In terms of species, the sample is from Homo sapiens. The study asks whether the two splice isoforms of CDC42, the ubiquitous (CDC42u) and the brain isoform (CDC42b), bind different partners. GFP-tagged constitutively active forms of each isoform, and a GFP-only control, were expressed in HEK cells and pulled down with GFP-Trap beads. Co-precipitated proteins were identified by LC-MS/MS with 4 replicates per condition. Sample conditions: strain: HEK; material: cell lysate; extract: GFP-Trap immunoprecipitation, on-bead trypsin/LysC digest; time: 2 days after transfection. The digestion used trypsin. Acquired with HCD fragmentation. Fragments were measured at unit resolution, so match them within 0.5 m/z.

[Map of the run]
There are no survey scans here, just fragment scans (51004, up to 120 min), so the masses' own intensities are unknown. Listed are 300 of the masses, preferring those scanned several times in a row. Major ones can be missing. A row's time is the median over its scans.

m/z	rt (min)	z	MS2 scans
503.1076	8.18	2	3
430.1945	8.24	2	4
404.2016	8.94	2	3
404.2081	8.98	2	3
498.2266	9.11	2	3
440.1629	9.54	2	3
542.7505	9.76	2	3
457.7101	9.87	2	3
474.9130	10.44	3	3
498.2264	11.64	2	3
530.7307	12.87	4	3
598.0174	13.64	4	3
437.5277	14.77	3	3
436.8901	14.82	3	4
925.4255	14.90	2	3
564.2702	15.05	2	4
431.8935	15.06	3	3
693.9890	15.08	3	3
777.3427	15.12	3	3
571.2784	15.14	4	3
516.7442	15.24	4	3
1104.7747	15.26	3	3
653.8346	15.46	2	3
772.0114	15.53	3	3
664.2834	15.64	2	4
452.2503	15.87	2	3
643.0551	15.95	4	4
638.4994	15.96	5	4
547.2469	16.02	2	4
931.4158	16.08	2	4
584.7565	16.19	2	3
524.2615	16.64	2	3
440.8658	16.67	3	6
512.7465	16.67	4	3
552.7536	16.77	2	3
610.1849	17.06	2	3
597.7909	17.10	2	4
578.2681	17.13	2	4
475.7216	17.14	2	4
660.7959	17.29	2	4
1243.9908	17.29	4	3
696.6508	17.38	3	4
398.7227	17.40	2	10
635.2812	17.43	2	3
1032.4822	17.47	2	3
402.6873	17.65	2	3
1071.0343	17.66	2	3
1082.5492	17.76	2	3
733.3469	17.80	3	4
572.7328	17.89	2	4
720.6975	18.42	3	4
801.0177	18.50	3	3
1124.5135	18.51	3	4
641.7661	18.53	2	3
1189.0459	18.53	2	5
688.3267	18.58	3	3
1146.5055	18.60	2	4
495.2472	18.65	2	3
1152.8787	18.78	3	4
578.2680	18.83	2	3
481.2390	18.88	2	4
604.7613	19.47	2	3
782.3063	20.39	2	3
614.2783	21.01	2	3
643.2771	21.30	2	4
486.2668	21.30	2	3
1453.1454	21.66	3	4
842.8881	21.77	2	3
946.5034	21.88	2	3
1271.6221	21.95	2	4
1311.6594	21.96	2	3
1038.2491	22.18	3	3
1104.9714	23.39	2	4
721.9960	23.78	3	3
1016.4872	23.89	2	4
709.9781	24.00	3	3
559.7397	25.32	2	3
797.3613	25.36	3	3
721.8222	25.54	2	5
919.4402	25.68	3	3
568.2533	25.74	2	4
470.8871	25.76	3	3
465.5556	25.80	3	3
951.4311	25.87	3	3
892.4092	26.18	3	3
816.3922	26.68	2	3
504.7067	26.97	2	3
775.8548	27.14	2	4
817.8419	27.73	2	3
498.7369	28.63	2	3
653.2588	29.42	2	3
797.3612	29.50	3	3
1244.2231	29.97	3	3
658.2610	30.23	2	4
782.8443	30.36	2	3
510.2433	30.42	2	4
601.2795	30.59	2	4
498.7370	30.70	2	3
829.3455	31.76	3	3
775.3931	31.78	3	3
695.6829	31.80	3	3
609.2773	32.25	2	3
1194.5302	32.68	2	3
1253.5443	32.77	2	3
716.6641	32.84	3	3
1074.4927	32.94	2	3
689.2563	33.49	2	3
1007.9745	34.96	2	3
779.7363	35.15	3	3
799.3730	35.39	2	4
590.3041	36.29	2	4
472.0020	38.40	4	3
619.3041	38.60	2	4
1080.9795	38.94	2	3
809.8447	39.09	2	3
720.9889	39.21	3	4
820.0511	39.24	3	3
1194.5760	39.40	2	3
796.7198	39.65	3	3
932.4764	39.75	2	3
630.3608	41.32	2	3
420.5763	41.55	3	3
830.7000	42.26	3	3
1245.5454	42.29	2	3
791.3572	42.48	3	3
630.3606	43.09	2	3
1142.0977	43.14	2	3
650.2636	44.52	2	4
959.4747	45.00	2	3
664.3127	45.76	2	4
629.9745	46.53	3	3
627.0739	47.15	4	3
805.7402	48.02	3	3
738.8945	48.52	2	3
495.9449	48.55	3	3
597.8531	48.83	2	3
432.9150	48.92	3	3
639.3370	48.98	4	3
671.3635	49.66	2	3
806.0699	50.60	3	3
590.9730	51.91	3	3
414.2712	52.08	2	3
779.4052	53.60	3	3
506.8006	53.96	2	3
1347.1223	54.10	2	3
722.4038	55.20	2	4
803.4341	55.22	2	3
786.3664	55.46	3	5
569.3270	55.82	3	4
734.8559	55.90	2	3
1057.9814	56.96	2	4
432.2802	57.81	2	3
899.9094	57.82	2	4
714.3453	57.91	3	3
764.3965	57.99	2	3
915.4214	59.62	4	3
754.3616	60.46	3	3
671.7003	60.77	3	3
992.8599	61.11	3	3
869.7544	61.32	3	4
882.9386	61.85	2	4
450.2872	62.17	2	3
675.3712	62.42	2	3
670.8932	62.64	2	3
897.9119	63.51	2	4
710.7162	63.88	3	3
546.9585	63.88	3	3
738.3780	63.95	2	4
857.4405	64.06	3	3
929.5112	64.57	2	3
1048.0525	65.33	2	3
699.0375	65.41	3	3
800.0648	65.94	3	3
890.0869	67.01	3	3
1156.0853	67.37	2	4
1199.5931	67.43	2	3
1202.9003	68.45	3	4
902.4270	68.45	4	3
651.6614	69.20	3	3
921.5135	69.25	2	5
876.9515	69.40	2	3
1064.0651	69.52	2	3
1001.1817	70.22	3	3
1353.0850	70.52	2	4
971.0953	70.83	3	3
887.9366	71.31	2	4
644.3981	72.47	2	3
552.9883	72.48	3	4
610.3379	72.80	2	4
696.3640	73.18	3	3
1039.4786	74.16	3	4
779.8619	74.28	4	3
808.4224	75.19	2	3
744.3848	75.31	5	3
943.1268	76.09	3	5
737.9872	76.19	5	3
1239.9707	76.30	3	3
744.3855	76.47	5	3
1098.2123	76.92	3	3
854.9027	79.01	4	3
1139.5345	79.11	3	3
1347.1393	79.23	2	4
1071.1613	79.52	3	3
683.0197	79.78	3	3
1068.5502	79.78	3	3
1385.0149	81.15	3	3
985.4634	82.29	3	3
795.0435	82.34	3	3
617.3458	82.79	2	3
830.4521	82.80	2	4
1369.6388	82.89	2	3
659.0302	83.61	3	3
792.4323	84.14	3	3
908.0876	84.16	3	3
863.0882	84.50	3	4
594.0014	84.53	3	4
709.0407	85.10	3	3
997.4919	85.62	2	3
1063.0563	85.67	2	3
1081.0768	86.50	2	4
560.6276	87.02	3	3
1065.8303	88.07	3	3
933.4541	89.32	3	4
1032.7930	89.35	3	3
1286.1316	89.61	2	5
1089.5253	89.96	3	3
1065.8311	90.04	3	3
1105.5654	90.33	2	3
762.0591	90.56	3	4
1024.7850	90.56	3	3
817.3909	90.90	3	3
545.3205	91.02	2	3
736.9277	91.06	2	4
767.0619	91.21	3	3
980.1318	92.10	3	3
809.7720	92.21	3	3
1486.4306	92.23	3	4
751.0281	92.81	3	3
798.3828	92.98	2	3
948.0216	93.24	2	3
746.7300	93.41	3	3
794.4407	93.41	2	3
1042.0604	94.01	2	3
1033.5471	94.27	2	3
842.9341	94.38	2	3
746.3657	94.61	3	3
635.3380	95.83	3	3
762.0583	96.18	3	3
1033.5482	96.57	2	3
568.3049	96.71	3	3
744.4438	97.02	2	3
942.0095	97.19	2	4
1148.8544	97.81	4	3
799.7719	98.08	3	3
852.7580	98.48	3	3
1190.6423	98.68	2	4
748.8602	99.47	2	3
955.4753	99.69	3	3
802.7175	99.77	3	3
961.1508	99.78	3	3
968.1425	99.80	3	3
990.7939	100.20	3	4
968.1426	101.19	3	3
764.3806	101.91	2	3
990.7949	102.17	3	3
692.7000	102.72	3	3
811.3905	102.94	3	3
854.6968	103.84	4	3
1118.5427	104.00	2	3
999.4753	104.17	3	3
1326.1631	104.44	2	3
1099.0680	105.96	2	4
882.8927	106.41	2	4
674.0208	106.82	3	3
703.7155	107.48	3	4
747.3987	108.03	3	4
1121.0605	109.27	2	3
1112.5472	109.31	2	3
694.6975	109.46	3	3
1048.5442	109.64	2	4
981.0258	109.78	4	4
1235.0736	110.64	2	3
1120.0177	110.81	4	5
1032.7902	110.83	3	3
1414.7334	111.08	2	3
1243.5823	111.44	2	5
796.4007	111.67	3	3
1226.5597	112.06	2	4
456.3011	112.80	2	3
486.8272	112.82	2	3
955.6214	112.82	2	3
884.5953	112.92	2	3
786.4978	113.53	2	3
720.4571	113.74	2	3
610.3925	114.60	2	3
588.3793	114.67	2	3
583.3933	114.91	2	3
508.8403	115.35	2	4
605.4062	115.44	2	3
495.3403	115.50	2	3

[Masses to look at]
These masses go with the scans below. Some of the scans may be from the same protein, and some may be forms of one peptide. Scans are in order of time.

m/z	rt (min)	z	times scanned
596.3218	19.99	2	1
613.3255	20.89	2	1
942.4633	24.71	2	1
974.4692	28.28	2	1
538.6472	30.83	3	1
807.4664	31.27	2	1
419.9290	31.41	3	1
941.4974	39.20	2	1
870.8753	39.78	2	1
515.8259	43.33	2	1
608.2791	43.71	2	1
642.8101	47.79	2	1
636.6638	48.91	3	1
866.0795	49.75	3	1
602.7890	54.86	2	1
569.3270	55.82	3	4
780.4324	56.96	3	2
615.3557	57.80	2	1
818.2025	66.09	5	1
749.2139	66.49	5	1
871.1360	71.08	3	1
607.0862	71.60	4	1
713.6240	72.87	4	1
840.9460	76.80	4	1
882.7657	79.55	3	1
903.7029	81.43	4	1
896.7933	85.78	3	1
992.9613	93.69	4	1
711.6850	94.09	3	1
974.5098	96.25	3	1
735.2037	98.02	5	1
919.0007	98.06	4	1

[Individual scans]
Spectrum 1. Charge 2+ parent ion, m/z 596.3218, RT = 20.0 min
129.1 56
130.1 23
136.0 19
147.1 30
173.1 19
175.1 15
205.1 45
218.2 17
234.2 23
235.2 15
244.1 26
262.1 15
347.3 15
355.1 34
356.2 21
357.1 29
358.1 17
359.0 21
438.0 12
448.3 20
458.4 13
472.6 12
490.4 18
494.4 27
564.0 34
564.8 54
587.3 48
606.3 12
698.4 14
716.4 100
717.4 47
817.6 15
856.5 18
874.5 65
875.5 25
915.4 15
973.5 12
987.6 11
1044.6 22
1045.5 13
Peaks accounted for: 147.1 y1 +K | 490.4 y4 +KNT | 716.4 y6 +PE | 359.0 y6^2 | 874.5 y8 +GT | 438.0 y8^2 | 987.6 y9 +L | 494.4 y9^2 | 1044.6 y10 +G | 205.1 b2 +FG | 1045.5 b10 | 129.1 y1-18 | 698.4 y6-18 | 856.5 y8-18 | 357.1 b4-18 | 587.3 precursor-18^2 | 717.4 y6 isotope | 875.5 y8 isotope
Best candidate: FGLGTPEKNTK
Confidence: 99%
Alternatives: nothing close
From: F-actin-uncapping protein LRRC16A (CARMIL1, Q5VZK9)

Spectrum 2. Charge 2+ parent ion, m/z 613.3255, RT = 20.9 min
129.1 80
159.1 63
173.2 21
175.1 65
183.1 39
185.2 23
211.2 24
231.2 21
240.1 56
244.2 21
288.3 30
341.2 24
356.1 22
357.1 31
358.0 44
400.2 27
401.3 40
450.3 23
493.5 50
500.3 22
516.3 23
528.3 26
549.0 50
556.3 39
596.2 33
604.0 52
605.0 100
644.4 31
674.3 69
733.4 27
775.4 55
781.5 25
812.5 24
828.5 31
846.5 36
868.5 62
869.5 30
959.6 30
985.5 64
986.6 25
Peaks accounted for: 175.1 y1 +R | 288.3 y2 +L | 401.3 y3 +L | 516.3 y4 +D | 644.4 y5 +K | 781.5 y6 +H | 868.5 y7 +S | 556.3 y9^2 +GW | 358.0 b3 +NGW | 341.2 b3-17 | 604.0 precursor-18^2 | 159.1 imm W | 869.5 y7 isotope
Best candidate: NGWSHKDLLR
Confidence: 99%
Alternatives: nothing close
From: RNA-binding protein RO60 (RO60, P10155)

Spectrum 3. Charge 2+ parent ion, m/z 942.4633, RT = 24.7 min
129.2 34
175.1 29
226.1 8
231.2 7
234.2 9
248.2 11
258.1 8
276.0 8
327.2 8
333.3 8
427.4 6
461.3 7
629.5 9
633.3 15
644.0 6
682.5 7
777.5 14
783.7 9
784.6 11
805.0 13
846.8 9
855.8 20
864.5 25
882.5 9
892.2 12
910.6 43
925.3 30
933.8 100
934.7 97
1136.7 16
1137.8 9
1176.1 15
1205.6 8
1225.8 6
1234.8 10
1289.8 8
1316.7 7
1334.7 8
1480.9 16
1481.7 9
Peaks accounted for: 234.2 y2 +SK | 333.3 y3 +V | 461.3 y4 +K | 633.3 y6 +GD | 1205.6 y11 | 1480.9 y13 +FQ | 805.0 y14^2 +K | 276.0 b2 +QF | 129.2 y1-18 | 1316.7 y12-17 | 258.1 b2-18 | 777.5 b6-17 | 1234.8 b10-17 | 248.2 a2 | 933.8 precursor-18^2 | 1481.7 y13 isotope
Best candidate: QFKFQDDNVEGDKVSK
Confidence: 90%
Alternatives: nothing close
From: Nuclear pore complex protein Nup205 (NUP205, Q92621)

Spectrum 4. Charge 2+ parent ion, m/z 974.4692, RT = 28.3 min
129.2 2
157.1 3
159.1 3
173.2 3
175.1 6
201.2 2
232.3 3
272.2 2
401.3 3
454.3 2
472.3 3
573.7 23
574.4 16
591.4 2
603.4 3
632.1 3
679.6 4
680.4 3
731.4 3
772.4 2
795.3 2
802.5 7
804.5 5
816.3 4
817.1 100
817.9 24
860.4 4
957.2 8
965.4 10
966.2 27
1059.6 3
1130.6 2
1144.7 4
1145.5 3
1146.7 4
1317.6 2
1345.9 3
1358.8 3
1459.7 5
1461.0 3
Peaks accounted for: 175.1 y1 +R | 232.3 y2 +G | 603.4 y5 +GQW | 731.4 y6 +Q | 1146.7 y10 | 573.7 y10^2 | 817.1 y15^2 | 201.2 b2 +SL | 472.3 b5 +DGV | 802.5 b8 +TND | 1059.6 b10 +RT | 1130.6 b11 +A | 1345.9 b13 +SQ | 157.1 y1-18 | 401.3 y3-17 | 1358.8 y12-17 | 1459.7 y13-17 | 454.3 b5-18 | 173.2 a2 | 965.4 precursor-18^2 | 159.1 imm W
Best candidate: SLDGVTNDRTASQGQWGR
Confidence: 99%
Alternatives: nothing close
From: 7-dehydrocholesterol reductase (DHCR7, Q9UBM7)

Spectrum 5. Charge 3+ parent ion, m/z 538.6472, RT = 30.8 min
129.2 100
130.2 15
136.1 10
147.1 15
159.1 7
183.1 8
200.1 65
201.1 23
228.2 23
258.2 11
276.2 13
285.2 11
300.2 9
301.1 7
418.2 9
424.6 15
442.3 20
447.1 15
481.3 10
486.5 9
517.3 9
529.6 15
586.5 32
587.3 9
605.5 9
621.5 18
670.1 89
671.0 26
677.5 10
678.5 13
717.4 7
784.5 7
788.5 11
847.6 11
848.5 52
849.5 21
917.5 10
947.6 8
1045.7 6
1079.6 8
Peaks accounted for: 147.1 y1 +K | 517.3 y5 | 717.4 y7 +AE | 788.5 y8 +A | 917.5 y9 +E | 1045.7 y10 +K | 670.1 y13^2 +PPV | 447.1 y13^3 | 276.2 b2 +KF | 285.2 b5^2 +PPV | 300.2 b8^3 +KEA | 129.2 y1-18 | 258.2 b2-18 | 1079.6 b10-18 | 442.3 a4 | 621.5 b12^2 or y12^2
Best candidate: KFPPVKEAAESGIIK
Confidence: 99%
Alternatives: nothing close
From: Protein MON2 homolog (MON2, Q7Z3U7)

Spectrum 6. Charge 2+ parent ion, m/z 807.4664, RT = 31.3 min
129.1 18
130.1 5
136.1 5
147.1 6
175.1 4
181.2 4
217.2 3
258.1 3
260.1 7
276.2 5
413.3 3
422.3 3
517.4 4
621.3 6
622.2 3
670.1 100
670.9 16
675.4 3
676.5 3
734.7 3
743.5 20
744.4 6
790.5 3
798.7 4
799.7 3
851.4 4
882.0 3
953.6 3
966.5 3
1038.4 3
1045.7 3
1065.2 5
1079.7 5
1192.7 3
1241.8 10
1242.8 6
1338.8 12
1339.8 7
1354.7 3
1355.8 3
Same neutral mass as scan 5, at another charge and at about the same time. The peaks in common include that scan's b2, y1, y5, y10 and y13^2.
Peaks accounted for: 147.1 y1 +K | 260.1 y2 +I | 517.4 y5 +SGI | 1045.7 y10 | 1338.8 y13 +PPV | 670.1 y13^2 | 743.5 y14^2 +F | 276.2 b2 +KF | 1354.7 b13 | 129.1 y1-18 | 413.3 y4-17 | 258.1 b2-18 | 1079.7 b10-18 | 1241.8 y12 or b12 | 1339.8 y13 isotope | 1355.8 b13 isotope
Best candidate: KFPPVKEAAESGIIK
Confidence: 99%
Alternatives: nothing close
From: Protein MON2 homolog (MON2, Q7Z3U7)

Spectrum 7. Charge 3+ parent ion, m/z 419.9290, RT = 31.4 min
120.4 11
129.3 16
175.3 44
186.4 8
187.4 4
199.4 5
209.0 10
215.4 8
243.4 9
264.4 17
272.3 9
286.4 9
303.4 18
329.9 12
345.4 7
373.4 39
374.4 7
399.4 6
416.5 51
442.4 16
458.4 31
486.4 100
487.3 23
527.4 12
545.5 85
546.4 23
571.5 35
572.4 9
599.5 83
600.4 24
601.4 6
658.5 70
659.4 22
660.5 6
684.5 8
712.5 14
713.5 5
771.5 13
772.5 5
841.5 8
Peaks accounted for: 175.3 y1 +R | 545.5 y4 +KLE | 658.5 y5 +L | 329.9 y5^2 | 373.4 b3 +MKI | 486.4 b4 +I | 841.5 b7 +NLK | 399.4 y3-18 | 527.4 y4-18 | 345.4 a3 | 458.4 a4 | 374.4 b3 isotope | 487.3 b4 isotope | 546.4 y4 isotope | 659.4 y5 isotope
Best candidate: MKIINLKLER
Confidence: 99%
Alternatives: nothing close
From: Sodium channel regulatory subunit beta-2 (SCN2B, O60939)

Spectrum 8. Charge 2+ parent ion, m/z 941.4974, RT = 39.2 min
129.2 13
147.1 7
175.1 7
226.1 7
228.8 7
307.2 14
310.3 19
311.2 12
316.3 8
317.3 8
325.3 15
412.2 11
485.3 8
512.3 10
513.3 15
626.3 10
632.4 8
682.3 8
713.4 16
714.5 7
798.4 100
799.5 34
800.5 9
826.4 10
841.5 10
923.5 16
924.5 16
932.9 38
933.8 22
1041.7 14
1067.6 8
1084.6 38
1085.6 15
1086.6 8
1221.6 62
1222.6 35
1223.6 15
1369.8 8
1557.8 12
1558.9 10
Peaks accounted for: 175.1 y1 +R | 798.4 y8 | 1041.7 y10 +QD | 1369.8 y13 +TNL | 1557.8 y15 +ST | 226.1 b2 +KP | 325.3 b3 +V | 412.2 b4 +S | 513.3 b5 +T | 841.5 b8 +TNL | 1084.6 b10 +QD | 626.3 y6-18 | 512.3 y10-18^2 | 307.2 b3-18 | 1067.6 b10-17 | 1221.6 b12-17 | 485.3 a5 or b9^2 | 932.9 precursor-18^2 | 799.5 y8 isotope | 1085.6 b10 isotope | 1222.6 b12-17 isotope | 1558.9 y15 isotope
Best candidate: KPVSTTNLQDPGVLGCPR
Confidence: 90%
Alternatives: nothing close
From: Nuclear pore complex protein Nup205 (NUP205, Q92621)

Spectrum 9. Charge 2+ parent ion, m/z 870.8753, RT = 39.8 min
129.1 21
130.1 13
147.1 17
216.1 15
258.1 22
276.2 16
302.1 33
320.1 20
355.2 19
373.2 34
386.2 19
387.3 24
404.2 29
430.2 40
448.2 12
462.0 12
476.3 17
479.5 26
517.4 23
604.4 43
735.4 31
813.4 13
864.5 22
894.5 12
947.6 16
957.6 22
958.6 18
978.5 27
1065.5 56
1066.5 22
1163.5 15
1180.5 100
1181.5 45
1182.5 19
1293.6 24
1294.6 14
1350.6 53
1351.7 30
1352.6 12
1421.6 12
Peaks accounted for: 147.1 y1 +K | 276.2 y2 +E | 404.2 y3 +Q | 517.4 y4 +L | 604.4 y5 +S | 735.4 y6 +M | 864.5 y7 +E | 978.5 y8 +N | 1065.5 y9 +S | 1180.5 y10 +D | 1293.6 y11 +L | 1350.6 y12 +G | 1421.6 y13 +A | 320.1 b3 +ECS | 448.2 b5 +AG | 129.1 y1-18 | 258.1 y2-18 | 386.2 y3-18 | 387.3 y3-17 | 1163.5 y10-17 | 302.1 b3-18 | 373.2 b4-18 | 430.2 b5-18 | 1066.5 y9 isotope | 1181.5 y10 isotope | 1294.6 y11 isotope | 1351.7 y12 isotope
Best candidate: ECSAGLDSNEMSLQEK
Confidence: 90%
Alternatives: nothing close
From: HEAT repeat-containing protein 3 (HEATR3, Q7Z4Q2)

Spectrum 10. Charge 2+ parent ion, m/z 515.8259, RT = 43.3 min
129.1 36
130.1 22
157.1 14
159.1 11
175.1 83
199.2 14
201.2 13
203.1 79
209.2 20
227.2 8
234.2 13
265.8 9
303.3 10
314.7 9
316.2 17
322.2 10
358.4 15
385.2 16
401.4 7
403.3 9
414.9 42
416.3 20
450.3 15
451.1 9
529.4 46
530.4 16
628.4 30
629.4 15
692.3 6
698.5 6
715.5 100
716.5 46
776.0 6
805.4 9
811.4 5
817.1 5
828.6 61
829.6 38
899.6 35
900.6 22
Peaks accounted for: 303.3 y2 +KR | 416.3 y3 +L | 529.4 y4 +L | 628.4 y5 +V | 314.7 y5^2 | 715.5 y6 +S | 358.4 y6^2 | 828.6 y7 +L | 414.9 y7^2 | 899.6 y8 +A | 450.3 y8^2 | 203.1 b2 +MA | 316.2 b3 +L | 403.3 b4 +S | 157.1 y1-18 | 698.5 y6-17 | 811.4 y7-17 | 385.2 b4-18 | 175.1 y1 or a2 | 530.4 y4 isotope | 629.4 y5 isotope | 716.5 y6 isotope | 829.6 y7 isotope | 900.6 y8 isotope
Best candidate: MALSVLLKR
Confidence: 99%
Alternatives: nothing close
From: Protein MON2 homolog (MON2, Q7Z3U7)

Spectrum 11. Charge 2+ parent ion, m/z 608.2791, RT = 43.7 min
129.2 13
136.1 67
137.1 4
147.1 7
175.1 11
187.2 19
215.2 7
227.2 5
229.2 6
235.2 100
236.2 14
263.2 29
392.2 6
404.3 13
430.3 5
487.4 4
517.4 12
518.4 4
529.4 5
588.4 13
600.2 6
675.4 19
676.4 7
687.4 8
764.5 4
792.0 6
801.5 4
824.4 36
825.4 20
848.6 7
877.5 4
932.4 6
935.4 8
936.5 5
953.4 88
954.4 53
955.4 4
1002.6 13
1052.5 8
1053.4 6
Peaks accounted for: no assignments
Best candidate: not identified

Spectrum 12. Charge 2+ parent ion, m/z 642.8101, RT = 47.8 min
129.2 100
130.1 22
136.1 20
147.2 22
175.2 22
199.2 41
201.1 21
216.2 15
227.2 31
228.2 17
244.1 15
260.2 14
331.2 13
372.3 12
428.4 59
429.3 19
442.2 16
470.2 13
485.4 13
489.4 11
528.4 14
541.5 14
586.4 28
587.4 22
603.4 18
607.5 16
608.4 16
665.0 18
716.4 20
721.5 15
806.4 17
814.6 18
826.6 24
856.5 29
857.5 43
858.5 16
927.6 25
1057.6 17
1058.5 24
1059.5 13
Peaks accounted for: no assignments
Best candidate: not identified

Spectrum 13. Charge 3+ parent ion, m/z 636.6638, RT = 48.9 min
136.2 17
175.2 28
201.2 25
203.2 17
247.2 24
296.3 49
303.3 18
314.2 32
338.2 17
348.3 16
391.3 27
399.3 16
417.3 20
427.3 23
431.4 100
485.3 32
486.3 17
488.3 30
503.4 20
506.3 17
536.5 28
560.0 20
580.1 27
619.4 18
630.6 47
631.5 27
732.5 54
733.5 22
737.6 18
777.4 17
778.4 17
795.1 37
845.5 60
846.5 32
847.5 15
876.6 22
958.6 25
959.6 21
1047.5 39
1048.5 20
Peaks accounted for: 175.2 y1 +R | 560.0 y10^2 | 737.6 y13^2 +LIE | 795.1 y14^2 +D | 314.2 y2-17 | 303.3 b2-17 | 431.4 b7^2 or y7^2 | 1047.5 y9 or b9 | 136.2 imm Y
Best candidate: YRDLIEAADTIGQMRR
Confidence: 99%
Alternatives: nothing close
From: Conserved oligomeric Golgi complex subunit 1 (COG1, Q8WTW3)

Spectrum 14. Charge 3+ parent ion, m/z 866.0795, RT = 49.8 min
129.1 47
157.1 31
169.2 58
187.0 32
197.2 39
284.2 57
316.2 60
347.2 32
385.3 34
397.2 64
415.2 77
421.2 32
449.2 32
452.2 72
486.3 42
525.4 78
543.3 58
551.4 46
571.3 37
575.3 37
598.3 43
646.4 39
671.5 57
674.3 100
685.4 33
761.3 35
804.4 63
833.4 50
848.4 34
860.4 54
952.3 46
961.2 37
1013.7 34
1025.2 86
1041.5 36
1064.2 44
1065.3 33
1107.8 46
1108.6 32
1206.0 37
Peaks accounted for: 385.3 y3 +HTK | 571.3 y4 +W | 1041.5 y8 | 598.3 y14^3 | 961.2 y15^2 +E | 1025.2 y16^2 +K | 1206.0 y19^2 +DFV | 804.4 y19^3 | 833.4 y20^3 +S | 187.0 b2 +VS | 449.2 b4 +DF | 685.4 b12^2 | 1013.7 b17^2 | 129.1 y1-18 | 860.4 precursor-18^3
Best candidate: VSDFVKENSPEHWLQNDWHTK
Confidence: 90%
Alternatives: nothing close
From: Mediator of RNA polymerase II transcription subunit 23 (MED23, Q9ULK4)

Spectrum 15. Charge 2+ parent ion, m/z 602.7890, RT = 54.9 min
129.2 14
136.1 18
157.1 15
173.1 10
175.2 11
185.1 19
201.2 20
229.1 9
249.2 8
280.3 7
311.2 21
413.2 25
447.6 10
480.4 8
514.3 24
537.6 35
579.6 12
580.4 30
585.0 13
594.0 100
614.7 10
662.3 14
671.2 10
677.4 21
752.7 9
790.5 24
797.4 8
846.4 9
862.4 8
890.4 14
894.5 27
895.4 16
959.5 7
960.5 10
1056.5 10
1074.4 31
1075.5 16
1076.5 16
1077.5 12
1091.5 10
Peaks accounted for: no assignments
Best candidate: no confident match

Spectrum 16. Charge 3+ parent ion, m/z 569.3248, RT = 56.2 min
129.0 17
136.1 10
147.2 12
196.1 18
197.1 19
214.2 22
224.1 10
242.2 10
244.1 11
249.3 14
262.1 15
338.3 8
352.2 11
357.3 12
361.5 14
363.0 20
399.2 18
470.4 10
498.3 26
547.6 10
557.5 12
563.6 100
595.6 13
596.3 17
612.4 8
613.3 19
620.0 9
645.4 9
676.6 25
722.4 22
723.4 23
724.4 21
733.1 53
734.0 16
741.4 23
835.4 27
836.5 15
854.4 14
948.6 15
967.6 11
Peaks accounted for: 147.2 y1 +K | 262.1 y2 +D | 399.2 y3 +H | 498.3 y4 +V | 613.3 y5 +D | 741.4 y6 +Q | 854.4 y7 +L | 967.6 y8 +I | 620.0 y10^2 +RD | 676.6 y11^2 +I | 733.1 y12^2 +I | 242.2 b2 +QL | 547.6 b9^2 | 244.1 y2-18 | 224.1 b2-18 | 722.4 b6-17 | 645.4 b11-18^2 | 214.2 a2 | 563.6 precursor-18^3
Best candidate: QLIIRDILQDVHDK
Confidence: 99%
Alternatives: nothing close
From: Nuclear pore complex protein Nup205 (NUP205, Q92621)

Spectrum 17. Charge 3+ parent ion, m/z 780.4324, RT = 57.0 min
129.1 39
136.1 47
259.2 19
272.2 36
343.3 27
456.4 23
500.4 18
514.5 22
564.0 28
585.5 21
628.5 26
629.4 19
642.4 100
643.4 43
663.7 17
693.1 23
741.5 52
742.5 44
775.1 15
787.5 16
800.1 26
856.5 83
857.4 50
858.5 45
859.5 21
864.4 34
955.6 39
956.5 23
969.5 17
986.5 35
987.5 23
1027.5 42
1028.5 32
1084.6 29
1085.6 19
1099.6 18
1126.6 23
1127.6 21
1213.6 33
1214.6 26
Peaks accounted for: 787.5 y7 | 986.5 y9 +QA | 1099.6 y10 +I | 856.5 y15^2 | 500.4 b4 | 741.5 b12^2 | 129.1 y1-18 | 969.5 y9-17 | 343.3 a3 | 987.5 y9 isotope
Best candidate: KEIEELKQELIQAEIQNGVK
Confidence: 90%
Alternatives: nothing close
From: Aminoacyl tRNA synthase complex-interacting multifunctional protein 1 (AIMP1, Q12904)

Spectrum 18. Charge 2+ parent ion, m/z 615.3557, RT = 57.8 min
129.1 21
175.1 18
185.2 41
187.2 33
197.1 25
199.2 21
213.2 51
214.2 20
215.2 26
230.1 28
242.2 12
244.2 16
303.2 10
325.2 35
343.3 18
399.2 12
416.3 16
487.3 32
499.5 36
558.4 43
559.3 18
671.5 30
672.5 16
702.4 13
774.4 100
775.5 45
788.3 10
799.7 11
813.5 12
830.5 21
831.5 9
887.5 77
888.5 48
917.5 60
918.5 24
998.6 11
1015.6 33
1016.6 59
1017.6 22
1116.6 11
Peaks accounted for: 175.1 y1 +R | 303.2 y2 +Q | 416.3 y3 +I | 487.3 y4 +A | 558.4 y5 +A | 671.5 y6 +L | 774.4 y7 +C | 887.5 y8 +L | 1015.6 y9 +Q | 1116.6 y10 +T | 215.2 b2 +IT | 343.3 b3 +Q | 399.2 y3-17 | 998.6 y9-17 | 197.1 b2-18 | 325.2 b3-18 | 187.2 a2 | 775.5 y7 isotope | 888.5 y8 isotope
Best candidate: ITQLCLAAIQR
Confidence: 90%
Alternatives: nothing close
From: Protein MON2 homolog (MON2, Q7Z3U7)

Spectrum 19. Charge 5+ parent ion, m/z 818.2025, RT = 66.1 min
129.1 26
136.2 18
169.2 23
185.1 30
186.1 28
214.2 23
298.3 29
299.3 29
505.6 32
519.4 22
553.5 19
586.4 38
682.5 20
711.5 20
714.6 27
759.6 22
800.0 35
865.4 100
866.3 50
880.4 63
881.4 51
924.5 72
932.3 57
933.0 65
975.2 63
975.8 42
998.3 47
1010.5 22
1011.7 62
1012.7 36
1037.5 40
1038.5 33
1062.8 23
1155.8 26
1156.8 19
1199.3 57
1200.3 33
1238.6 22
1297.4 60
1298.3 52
Peaks accounted for: 553.5 y4 | 682.5 y5 +E | 1062.8 y16^2 | 1155.8 y17^2 +W | 1199.3 y18^2 +S | 800.0 y18^3 | 1297.4 y20^2 +PV | 865.4 y20^3 | 932.3 y23^3 +GGS | 975.2 y25^3 +GA | 214.2 b2 +VN | 924.5 b9 | 1037.5 b10 +I | 519.4 b10^2 | 129.1 y1-18 | 880.4 b19-18^2 | 998.3 b28^3 or y15^2 | 136.2 imm Y | 1038.5 b10 isotope
Best candidate: VNGSSHVENIQGAGGSPVSWEHFFHSLMLYHEHLRK
Confidence: 90%
Alternatives: nothing close
From: Nuclear pore complex protein Nup205 (NUP205, Q92621)

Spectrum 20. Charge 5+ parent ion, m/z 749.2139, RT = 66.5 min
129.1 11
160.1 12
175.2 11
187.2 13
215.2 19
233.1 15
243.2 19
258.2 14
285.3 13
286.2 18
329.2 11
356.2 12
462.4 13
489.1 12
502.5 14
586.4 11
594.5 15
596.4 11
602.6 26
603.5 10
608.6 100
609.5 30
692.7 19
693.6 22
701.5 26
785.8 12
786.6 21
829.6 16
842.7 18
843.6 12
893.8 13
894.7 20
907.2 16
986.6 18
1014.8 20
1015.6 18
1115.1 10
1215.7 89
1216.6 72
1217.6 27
Peaks accounted for: 1014.8 y20^2 | 285.3 b2 +RK | 594.5 b5 +PVL | 489.1 b9^2 | 602.6 b11^2 +IN | 701.5 b13^2 +PT | 258.2 y2-17 | 129.1 a1 or y1-18
Best candidate: RKPVLPALTINPTIAEGPSPTSEGASEANLVDLQKK
Confidence: 90%
Alternatives: nothing close
From: Dual specificity mitogen-activated protein kinase kinase 2 (MAP2K2, P36507)

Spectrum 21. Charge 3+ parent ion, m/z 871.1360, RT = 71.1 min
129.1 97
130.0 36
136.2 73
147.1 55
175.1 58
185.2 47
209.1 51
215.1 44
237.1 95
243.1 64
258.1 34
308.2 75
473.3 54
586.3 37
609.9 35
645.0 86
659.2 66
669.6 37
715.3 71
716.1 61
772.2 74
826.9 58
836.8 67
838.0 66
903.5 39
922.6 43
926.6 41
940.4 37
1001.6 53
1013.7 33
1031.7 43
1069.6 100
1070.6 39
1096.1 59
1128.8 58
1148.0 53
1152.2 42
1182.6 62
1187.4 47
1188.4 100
Peaks accounted for: 175.1 y1 +R | 473.3 y4 +PNS | 237.1 y4^2 | 940.4 y8 | 1182.6 y10 +LE | 1128.8 y19^2 | 243.1 b2 +IE | 659.2 b11^2 | 772.2 b13^2 +LL | 836.8 b14^2 +E | 1001.6 b17^2 +VCQ | 215.1 a2 | 715.3 b12^2 or y18^3
Best candidate: IEILWRPLTGHLLEVCQHPNSR
Confidence: 90%
Alternatives: nothing close
From: Protein MON2 homolog (MON2, Q7Z3U7)

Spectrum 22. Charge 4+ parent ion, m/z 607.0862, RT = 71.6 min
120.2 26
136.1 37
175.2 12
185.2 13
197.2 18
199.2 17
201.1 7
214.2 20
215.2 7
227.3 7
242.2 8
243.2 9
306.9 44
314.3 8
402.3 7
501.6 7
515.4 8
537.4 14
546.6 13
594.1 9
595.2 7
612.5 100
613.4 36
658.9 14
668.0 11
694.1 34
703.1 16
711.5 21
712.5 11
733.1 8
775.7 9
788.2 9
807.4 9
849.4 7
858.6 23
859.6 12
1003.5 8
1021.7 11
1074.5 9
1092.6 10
Peaks accounted for: 175.2 y1 +R | 402.3 y3 +VK | 515.4 y4 +L | 612.5 y5 +P | 306.9 y5^2 | 711.5 y6 +V | 858.6 y7 +F | 1021.7 y8 +Y | 242.2 b2 +QI | 546.6 b10^2 | 703.1 b13^2 +LEA | 807.4 b7-17 | 537.4 b10-18^2 | 594.1 b11-18^2 | 214.2 a2 | 694.1 b13-18^2 or y18-18^3 | 1074.5 b10-17 or y9-18 | 1092.6 y9 or y19^2 | 120.2 imm F | 136.1 imm Y | 613.4 y5 isotope | 712.5 y6 isotope | 859.6 y7 isotope
Best candidate: QISQEHTPVALEAYFVPLVKR
Confidence: 99%
Alternatives: nothing close
From: Serine/threonine-protein phosphatase 2A 65 kDa regulatory subunit A beta isoform (PPP2R1B, P30154)

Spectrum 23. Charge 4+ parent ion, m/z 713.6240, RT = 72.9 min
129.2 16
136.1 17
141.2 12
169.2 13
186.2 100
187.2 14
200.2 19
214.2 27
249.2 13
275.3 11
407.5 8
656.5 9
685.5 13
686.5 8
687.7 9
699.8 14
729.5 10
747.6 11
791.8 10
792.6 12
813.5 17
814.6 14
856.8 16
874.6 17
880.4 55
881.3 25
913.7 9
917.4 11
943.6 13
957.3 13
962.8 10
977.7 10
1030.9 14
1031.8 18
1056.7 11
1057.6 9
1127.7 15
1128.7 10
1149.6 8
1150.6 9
Peaks accounted for: 275.3 y2 +KK | 685.5 y6 | 814.6 y7 +E | 943.6 y8 +E | 1056.7 y9 +L | 1127.7 y10 +A | 962.8 y18^2 | 856.8 y23^3 | 880.4 y24^3 +A | 214.2 b2 +NV | 129.2 y1-18 | 186.2 a2 | 136.1 imm Y | 1057.6 y9 isotope | 1128.7 y10 isotope
Best candidate: NVADDYIHTAACLHSLALEEPTVIKK
Confidence: 90%
Alternatives: nothing close
From: Sorting nexin-5 (SNX5, Q9Y5X3)

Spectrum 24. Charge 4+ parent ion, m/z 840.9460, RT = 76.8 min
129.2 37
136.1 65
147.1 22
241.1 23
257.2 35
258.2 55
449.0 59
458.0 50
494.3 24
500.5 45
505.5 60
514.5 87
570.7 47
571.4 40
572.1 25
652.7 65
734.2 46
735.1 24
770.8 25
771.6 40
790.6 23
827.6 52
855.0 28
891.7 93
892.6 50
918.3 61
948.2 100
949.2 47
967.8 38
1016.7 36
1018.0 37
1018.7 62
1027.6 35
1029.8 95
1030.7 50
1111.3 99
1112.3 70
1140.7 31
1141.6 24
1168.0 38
Peaks accounted for: 147.1 y1 +K | 770.8 y14^2 | 891.7 y16^2 +QI | 948.2 y17^2 +L | 1029.8 y18^2 +Y | 1111.3 y19^2 +Y | 1168.0 y20^2 +L | 494.3 b4 | 458.0 b8^2 | 1027.6 b9 +L | 1140.7 b10 +L | 734.2 b12^2 +YY | 790.6 b13^2 +L | 514.5 b9^2 or y14^3 | 827.6 y15^2 or b7 | 136.1 imm Y | 1141.6 b10 isotope
Best candidate: VRTHLYGSLLYYLQIAQRPDEPDTLEAAK
Confidence: 90%
Alternatives: nothing close
From: Nuclear pore complex protein Nup205 (NUP205, Q92621)

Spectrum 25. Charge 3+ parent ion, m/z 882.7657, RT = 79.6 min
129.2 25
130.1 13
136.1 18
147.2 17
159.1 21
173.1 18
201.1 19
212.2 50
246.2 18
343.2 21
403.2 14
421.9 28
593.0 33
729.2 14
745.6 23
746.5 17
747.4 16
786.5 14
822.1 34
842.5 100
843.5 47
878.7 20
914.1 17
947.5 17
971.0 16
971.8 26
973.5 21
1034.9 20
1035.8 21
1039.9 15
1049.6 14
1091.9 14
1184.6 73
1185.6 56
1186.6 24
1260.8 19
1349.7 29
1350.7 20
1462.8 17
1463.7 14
Peaks accounted for: 147.2 y1 +K | 745.6 y6 | 842.5 y7 +P | 421.9 y7^2 | 973.5 y8 +M | 1184.6 y10 +PN | 593.0 y10^2 | 947.5 b9 | 1349.7 b13 | 1462.8 b14 +I | 129.2 y1-18 | 843.5 y7 isotope | 1185.6 y10 isotope | 1350.7 b13 isotope | 1463.7 b14 isotope
Best candidate: SKDLCSITVSGEEIPNMPPEMQLK
Confidence: 90%
Alternatives: nothing close
From: Glomulin (GLMN, Q92990)

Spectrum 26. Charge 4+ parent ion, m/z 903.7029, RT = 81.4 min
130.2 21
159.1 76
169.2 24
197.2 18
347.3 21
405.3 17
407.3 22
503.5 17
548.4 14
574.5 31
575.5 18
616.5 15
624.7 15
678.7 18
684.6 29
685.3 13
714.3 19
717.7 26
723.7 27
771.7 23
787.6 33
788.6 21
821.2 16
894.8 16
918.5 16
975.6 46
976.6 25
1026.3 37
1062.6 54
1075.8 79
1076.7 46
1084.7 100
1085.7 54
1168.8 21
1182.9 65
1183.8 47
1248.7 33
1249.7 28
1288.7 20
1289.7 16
Peaks accounted for: 347.3 y3 +SLK | 503.5 y5 +GV | 574.5 y6 +A | 787.6 y8 +NV | 918.5 y9 +M | 975.6 y10 +G | 1062.6 y11 +S | 1248.7 y12 +W | 407.3 b4 | 1084.7 b21^2 | 723.7 b21^3 | 1182.9 b23^2 +PV | 130.2 y1-17 | 1026.3 b20-18^2 | 1075.8 b21-18^2 | 159.1 imm W | 788.6 y8 isotope | 976.6 y10 isotope | 1249.7 y12 isotope
Best candidate: LGVHPLSCHGWVLGEHGDSSVPVWSGMNVAGVSLK
Confidence: 90%
Alternatives: nothing close
From: L-lactate dehydrogenase A chain (LDHA, P00338)

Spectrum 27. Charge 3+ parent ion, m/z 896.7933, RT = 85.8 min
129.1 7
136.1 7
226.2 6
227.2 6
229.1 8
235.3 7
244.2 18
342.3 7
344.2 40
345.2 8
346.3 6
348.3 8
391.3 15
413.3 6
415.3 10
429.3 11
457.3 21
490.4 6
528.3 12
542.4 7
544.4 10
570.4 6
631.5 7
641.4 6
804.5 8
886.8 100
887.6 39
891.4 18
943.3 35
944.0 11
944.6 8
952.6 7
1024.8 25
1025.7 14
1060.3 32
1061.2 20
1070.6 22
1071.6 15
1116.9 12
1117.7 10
Peaks accounted for: 544.4 y5 | 631.5 y6 +S | 1070.6 y10 | 886.8 y17^2 | 943.3 y18^2 +L | 1024.8 y19^2 +Y | 1060.3 y20^2 +A | 1116.9 y21^2 +L | 229.1 b2 +LD | 344.2 b3 +D | 457.3 b4 +L | 570.4 b5 +L | 641.4 b6 +A | 804.5 b7 +Y | 129.1 y1-18 | 429.3 y4-18 | 136.1 imm Y | 1071.6 y10 isotope
Best candidate: LDDLLAYLPSDDSSLPKDVSPTQAK
Confidence: 90%
Alternatives: nothing close
From: Conserved oligomeric Golgi complex subunit 1 (COG1, Q8WTW3)

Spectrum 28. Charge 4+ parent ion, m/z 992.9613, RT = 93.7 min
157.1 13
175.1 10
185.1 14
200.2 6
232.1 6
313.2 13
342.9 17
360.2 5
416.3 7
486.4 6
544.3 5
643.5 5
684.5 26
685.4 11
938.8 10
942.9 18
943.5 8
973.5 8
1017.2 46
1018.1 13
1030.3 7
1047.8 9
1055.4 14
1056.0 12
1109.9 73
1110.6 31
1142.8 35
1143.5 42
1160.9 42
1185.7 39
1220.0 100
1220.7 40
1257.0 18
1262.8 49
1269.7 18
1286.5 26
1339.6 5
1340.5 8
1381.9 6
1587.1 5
Peaks accounted for: 175.1 y1 +R | 486.4 y4 +PVD | 684.5 y6 +PT | 342.9 y6^2 | 1269.7 y11 | 1017.2 y26^3 | 1055.4 y27^3 +D | 1109.9 y28^3 +Y | 1142.8 y29^3 +V | 1185.7 y30^3 +Q | 1220.0 y31^3 +C | 185.1 b2 +LA | 313.2 b3 +Q | 416.3 b4 +C | 544.3 b5 +Q | 643.5 b6 +V | 1587.1 b27^2 | 938.8 y16^2 or b16^2 | 1047.8 y18^2 or b18^2 | 685.4 y6 isotope
Best candidate: LAQCQVYDMRPETDPQSMFGMRDPPMFIPTPVDR
Confidence: 90%
Alternatives: nothing close
From: Nuclear pore complex protein Nup205 (NUP205, Q92621)

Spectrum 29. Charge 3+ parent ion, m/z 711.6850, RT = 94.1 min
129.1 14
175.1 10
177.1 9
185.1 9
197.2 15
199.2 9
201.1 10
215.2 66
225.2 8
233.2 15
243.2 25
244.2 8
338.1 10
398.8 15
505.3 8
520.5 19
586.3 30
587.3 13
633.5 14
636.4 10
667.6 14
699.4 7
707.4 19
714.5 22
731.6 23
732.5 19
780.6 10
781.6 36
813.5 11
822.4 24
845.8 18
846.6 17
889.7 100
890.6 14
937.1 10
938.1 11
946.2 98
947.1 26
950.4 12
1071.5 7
Peaks accounted for: 175.1 y1 +R | 505.3 y4 +QVC | 636.4 y5 +M | 707.4 y6 +A | 822.4 y7 +D | 950.4 y8 +Q | 667.6 y11^2 +RNL | 781.6 y13^2 +VE | 845.8 y14^2 +E | 889.7 y15^2 +S | 946.2 y16^2 +L | 243.2 b2 +EI | 937.1 y16-18^2 | 225.2 b2-18 | 338.1 b3-18 | 215.2 a2
Best candidate: EILSEVERNLQDAMQVCR
Confidence: 90%
Alternatives: nothing close
From: T-complex protein 1 subunit gamma (CCT3, P49368)

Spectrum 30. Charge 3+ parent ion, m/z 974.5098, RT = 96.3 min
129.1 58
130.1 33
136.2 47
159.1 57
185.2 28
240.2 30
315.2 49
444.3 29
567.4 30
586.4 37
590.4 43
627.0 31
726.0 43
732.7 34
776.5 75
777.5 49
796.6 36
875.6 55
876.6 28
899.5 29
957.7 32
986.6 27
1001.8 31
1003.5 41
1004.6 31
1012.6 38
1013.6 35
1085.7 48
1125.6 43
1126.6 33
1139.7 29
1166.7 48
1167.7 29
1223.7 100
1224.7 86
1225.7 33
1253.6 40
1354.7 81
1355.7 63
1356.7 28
Peaks accounted for: 590.4 y6 | 776.5 y7 +W | 875.6 y8 +V | 1003.5 y9 +Q | 1166.7 y10 +Y | 1223.7 y11 +G | 1354.7 y12 +M | 315.2 b2 +WQ | 444.3 b3 +E | 899.5 b7 | 1012.6 b8 +L | 1125.6 b9 +L | 129.1 y1-18 | 986.6 y9-17 | 1253.6 b21^2 or b10 | 136.2 imm Y | 159.1 imm W | 777.5 y7 isotope | 876.6 y8 isotope | 1004.6 y9 isotope | 1126.6 b9 isotope | 1167.7 y10 isotope | 1224.7 y11 isotope | 1355.7 y12 isotope
Best candidate: WQEVKEVLLQQSVMGYQVWSSAVVK
Confidence: 99%
Alternatives: nothing close
From: Conserved oligomeric Golgi complex subunit 1 (COG1, Q8WTW3)

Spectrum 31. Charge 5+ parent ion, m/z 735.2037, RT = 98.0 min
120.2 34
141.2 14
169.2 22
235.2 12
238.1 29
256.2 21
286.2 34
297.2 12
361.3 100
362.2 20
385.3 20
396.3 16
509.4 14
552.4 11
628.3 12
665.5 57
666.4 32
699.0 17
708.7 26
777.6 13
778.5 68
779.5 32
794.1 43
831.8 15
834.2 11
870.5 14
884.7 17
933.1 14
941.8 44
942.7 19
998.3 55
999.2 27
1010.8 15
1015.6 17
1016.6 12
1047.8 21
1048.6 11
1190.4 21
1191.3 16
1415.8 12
Peaks accounted for: 361.3 y2 +WR | 870.5 y7 | 1415.8 y12 | 708.7 y12^2 | 834.2 y14^2 +NH | 884.7 y15^2 +T | 941.8 y16^2 +N | 998.3 y17^2 +I | 1047.8 y18^2 +V | 699.0 y18^3 | 1190.4 y21^2 +GDL | 794.1 y21^3 | 831.8 y22^3 +L | 509.4 b6 | 665.5 b8 +VG | 778.5 b9 +I | 1015.6 b12-18 | 120.2 imm F | 362.2 y2 isotope | 666.4 b8 isotope | 779.5 b9 isotope | 1016.6 b12-18 isotope
Best candidate: LPAGAVVGIPASFLGDLVINTNHPVVIHGHTVDWR
Confidence: 90%
Alternatives: nothing close
From: Transmembrane protein 177 (TMEM177, Q53S58)

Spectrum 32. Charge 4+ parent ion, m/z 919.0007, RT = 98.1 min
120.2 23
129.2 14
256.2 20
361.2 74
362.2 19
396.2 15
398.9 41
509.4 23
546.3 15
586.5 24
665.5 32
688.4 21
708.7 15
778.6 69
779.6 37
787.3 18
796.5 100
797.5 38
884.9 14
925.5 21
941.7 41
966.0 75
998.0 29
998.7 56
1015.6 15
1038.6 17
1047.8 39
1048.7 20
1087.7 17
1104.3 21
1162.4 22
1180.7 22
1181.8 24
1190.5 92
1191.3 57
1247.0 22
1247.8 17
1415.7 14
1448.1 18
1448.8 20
Peaks accounted for: 361.2 y2 +WR | 1415.7 y12 | 708.7 y12^2 | 884.9 y15^2 +TNH | 941.7 y16^2 +N | 1047.8 y18^2 +VI | 1104.3 y19^2 +L | 1190.5 y21^2 +GD | 1247.0 y22^2 +L | 1448.1 y26^2 | 509.4 b6 | 665.5 b8 +VG | 778.6 b9 +I | 1180.7 b13 | 796.5 y6-17 | 1038.6 y18-18^2 | 1015.6 b12-18 | 1448.8 b16-17 | 120.2 imm F | 362.2 y2 isotope | 779.6 b9 isotope | 797.5 y6-17 isotope
Best candidate: LPAGAVVGIPASFLGDLVINTNHPVVIHGHTVDWR as its M+1 isotope
Confidence: 55%
Alternatives: LPAGAVVGIPASFLGDLVINTN[Deamidated]HPVVIHGHTVDWR 20%; LPAGAVVGIPASFLGDLVIN[Deamidated]TNHPVVIHGHTVDWR 10%
From: Transmembrane protein 177 (TMEM177, Q53S58)

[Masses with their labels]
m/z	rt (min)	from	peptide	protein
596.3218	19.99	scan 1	FGLGTPEKNTK	CARMIL1
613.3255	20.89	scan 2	NGWSHKDLLR	RO60
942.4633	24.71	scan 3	QFKFQDDNVEGDKVSK	NUP205
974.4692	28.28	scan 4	SLDGVTNDRTASQGQWGR	DHCR7
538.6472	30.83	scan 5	KFPPVKEAAESGIIK	MON2
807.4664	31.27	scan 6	KFPPVKEAAESGIIK	MON2
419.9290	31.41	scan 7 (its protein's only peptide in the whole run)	MKIINLKLER	SCN2B (rests on one peptide)
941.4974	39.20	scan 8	KPVSTTNLQDPGVLGCPR	NUP205
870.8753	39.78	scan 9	ECSAGLDSNEMSLQEK	HEATR3
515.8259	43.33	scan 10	MALSVLLKR	MON2
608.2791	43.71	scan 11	not assigned	-
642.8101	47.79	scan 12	not assigned	-
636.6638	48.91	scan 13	YRDLIEAADTIGQMRR	COG1
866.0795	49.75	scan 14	VSDFVKENSPEHWLQNDWHTK	MED23
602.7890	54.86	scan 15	not assigned	-
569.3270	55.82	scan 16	QLIIRDILQDVHDK	NUP205
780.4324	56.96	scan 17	KEIEELKQELIQAEIQNGVK	AIMP1
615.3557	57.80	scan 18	ITQLCLAAIQR	MON2
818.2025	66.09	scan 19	VNGSSHVENIQGAGGSPVSWEHFFHSLMLYHEHLRK	NUP205
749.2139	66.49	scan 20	RKPVLPALTINPTIAEGPSPTSEGASEANLVDLQKK	MAP2K2
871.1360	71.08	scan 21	IEILWRPLTGHLLEVCQHPNSR	MON2
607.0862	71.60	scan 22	QISQEHTPVALEAYFVPLVKR	PPP2R1B
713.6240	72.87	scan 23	NVADDYIHTAACLHSLALEEPTVIKK	SNX5
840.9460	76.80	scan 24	VRTHLYGSLLYYLQIAQRPDEPDTLEAAK	NUP205
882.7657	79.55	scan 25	SKDLCSITVSGEEIPNMPPEMQLK	GLMN
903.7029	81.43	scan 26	LGVHPLSCHGWVLGEHGDSSVPVWSGMNVAGVSLK	LDHA
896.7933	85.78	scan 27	LDDLLAYLPSDDSSLPKDVSPTQAK	COG1
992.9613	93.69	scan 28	LAQCQVYDMRPETDPQSMFGMRDPPMFIPTPVDR	NUP205
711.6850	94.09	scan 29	EILSEVERNLQDAMQVCR	CCT3
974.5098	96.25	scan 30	WQEVKEVLLQQSVMGYQVWSSAVVK	COG1
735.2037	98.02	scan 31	LPAGAVVGIPASFLGDLVINTNHPVVIHGHTVDWR	TMEM177
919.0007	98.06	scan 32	LPAGAVVGIPASFLGDLVINTNHPVVIHGHTVDWR as its M+1 isotope (modification uncertain)	TMEM177

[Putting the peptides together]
- Scans 3, 8, 16, 19, 24 and 28: 6 peptides of Nuclear pore complex protein Nup205 (NUP205, Q92621). These scans cover residues 536-571, 1013-1030, 1308-1321, 1417-1445, 1582-1615 and 1730-1745 of its 2012 residues.
- Scans 5, 6, 10, 18 and 21: 4 peptides of Protein MON2 homolog (MON2, Q7Z3U7). These scans cover residues 31-45, 82-92, 809-830 and 1606-1614 of its 1717 residues.
- Scans 13, 27 and 30: 3 peptides of Conserved oligomeric Golgi complex subunit 1 (COG1, Q8WTW3). These scans cover residues 56-71, 529-553 and 667-691 of its 980 residues.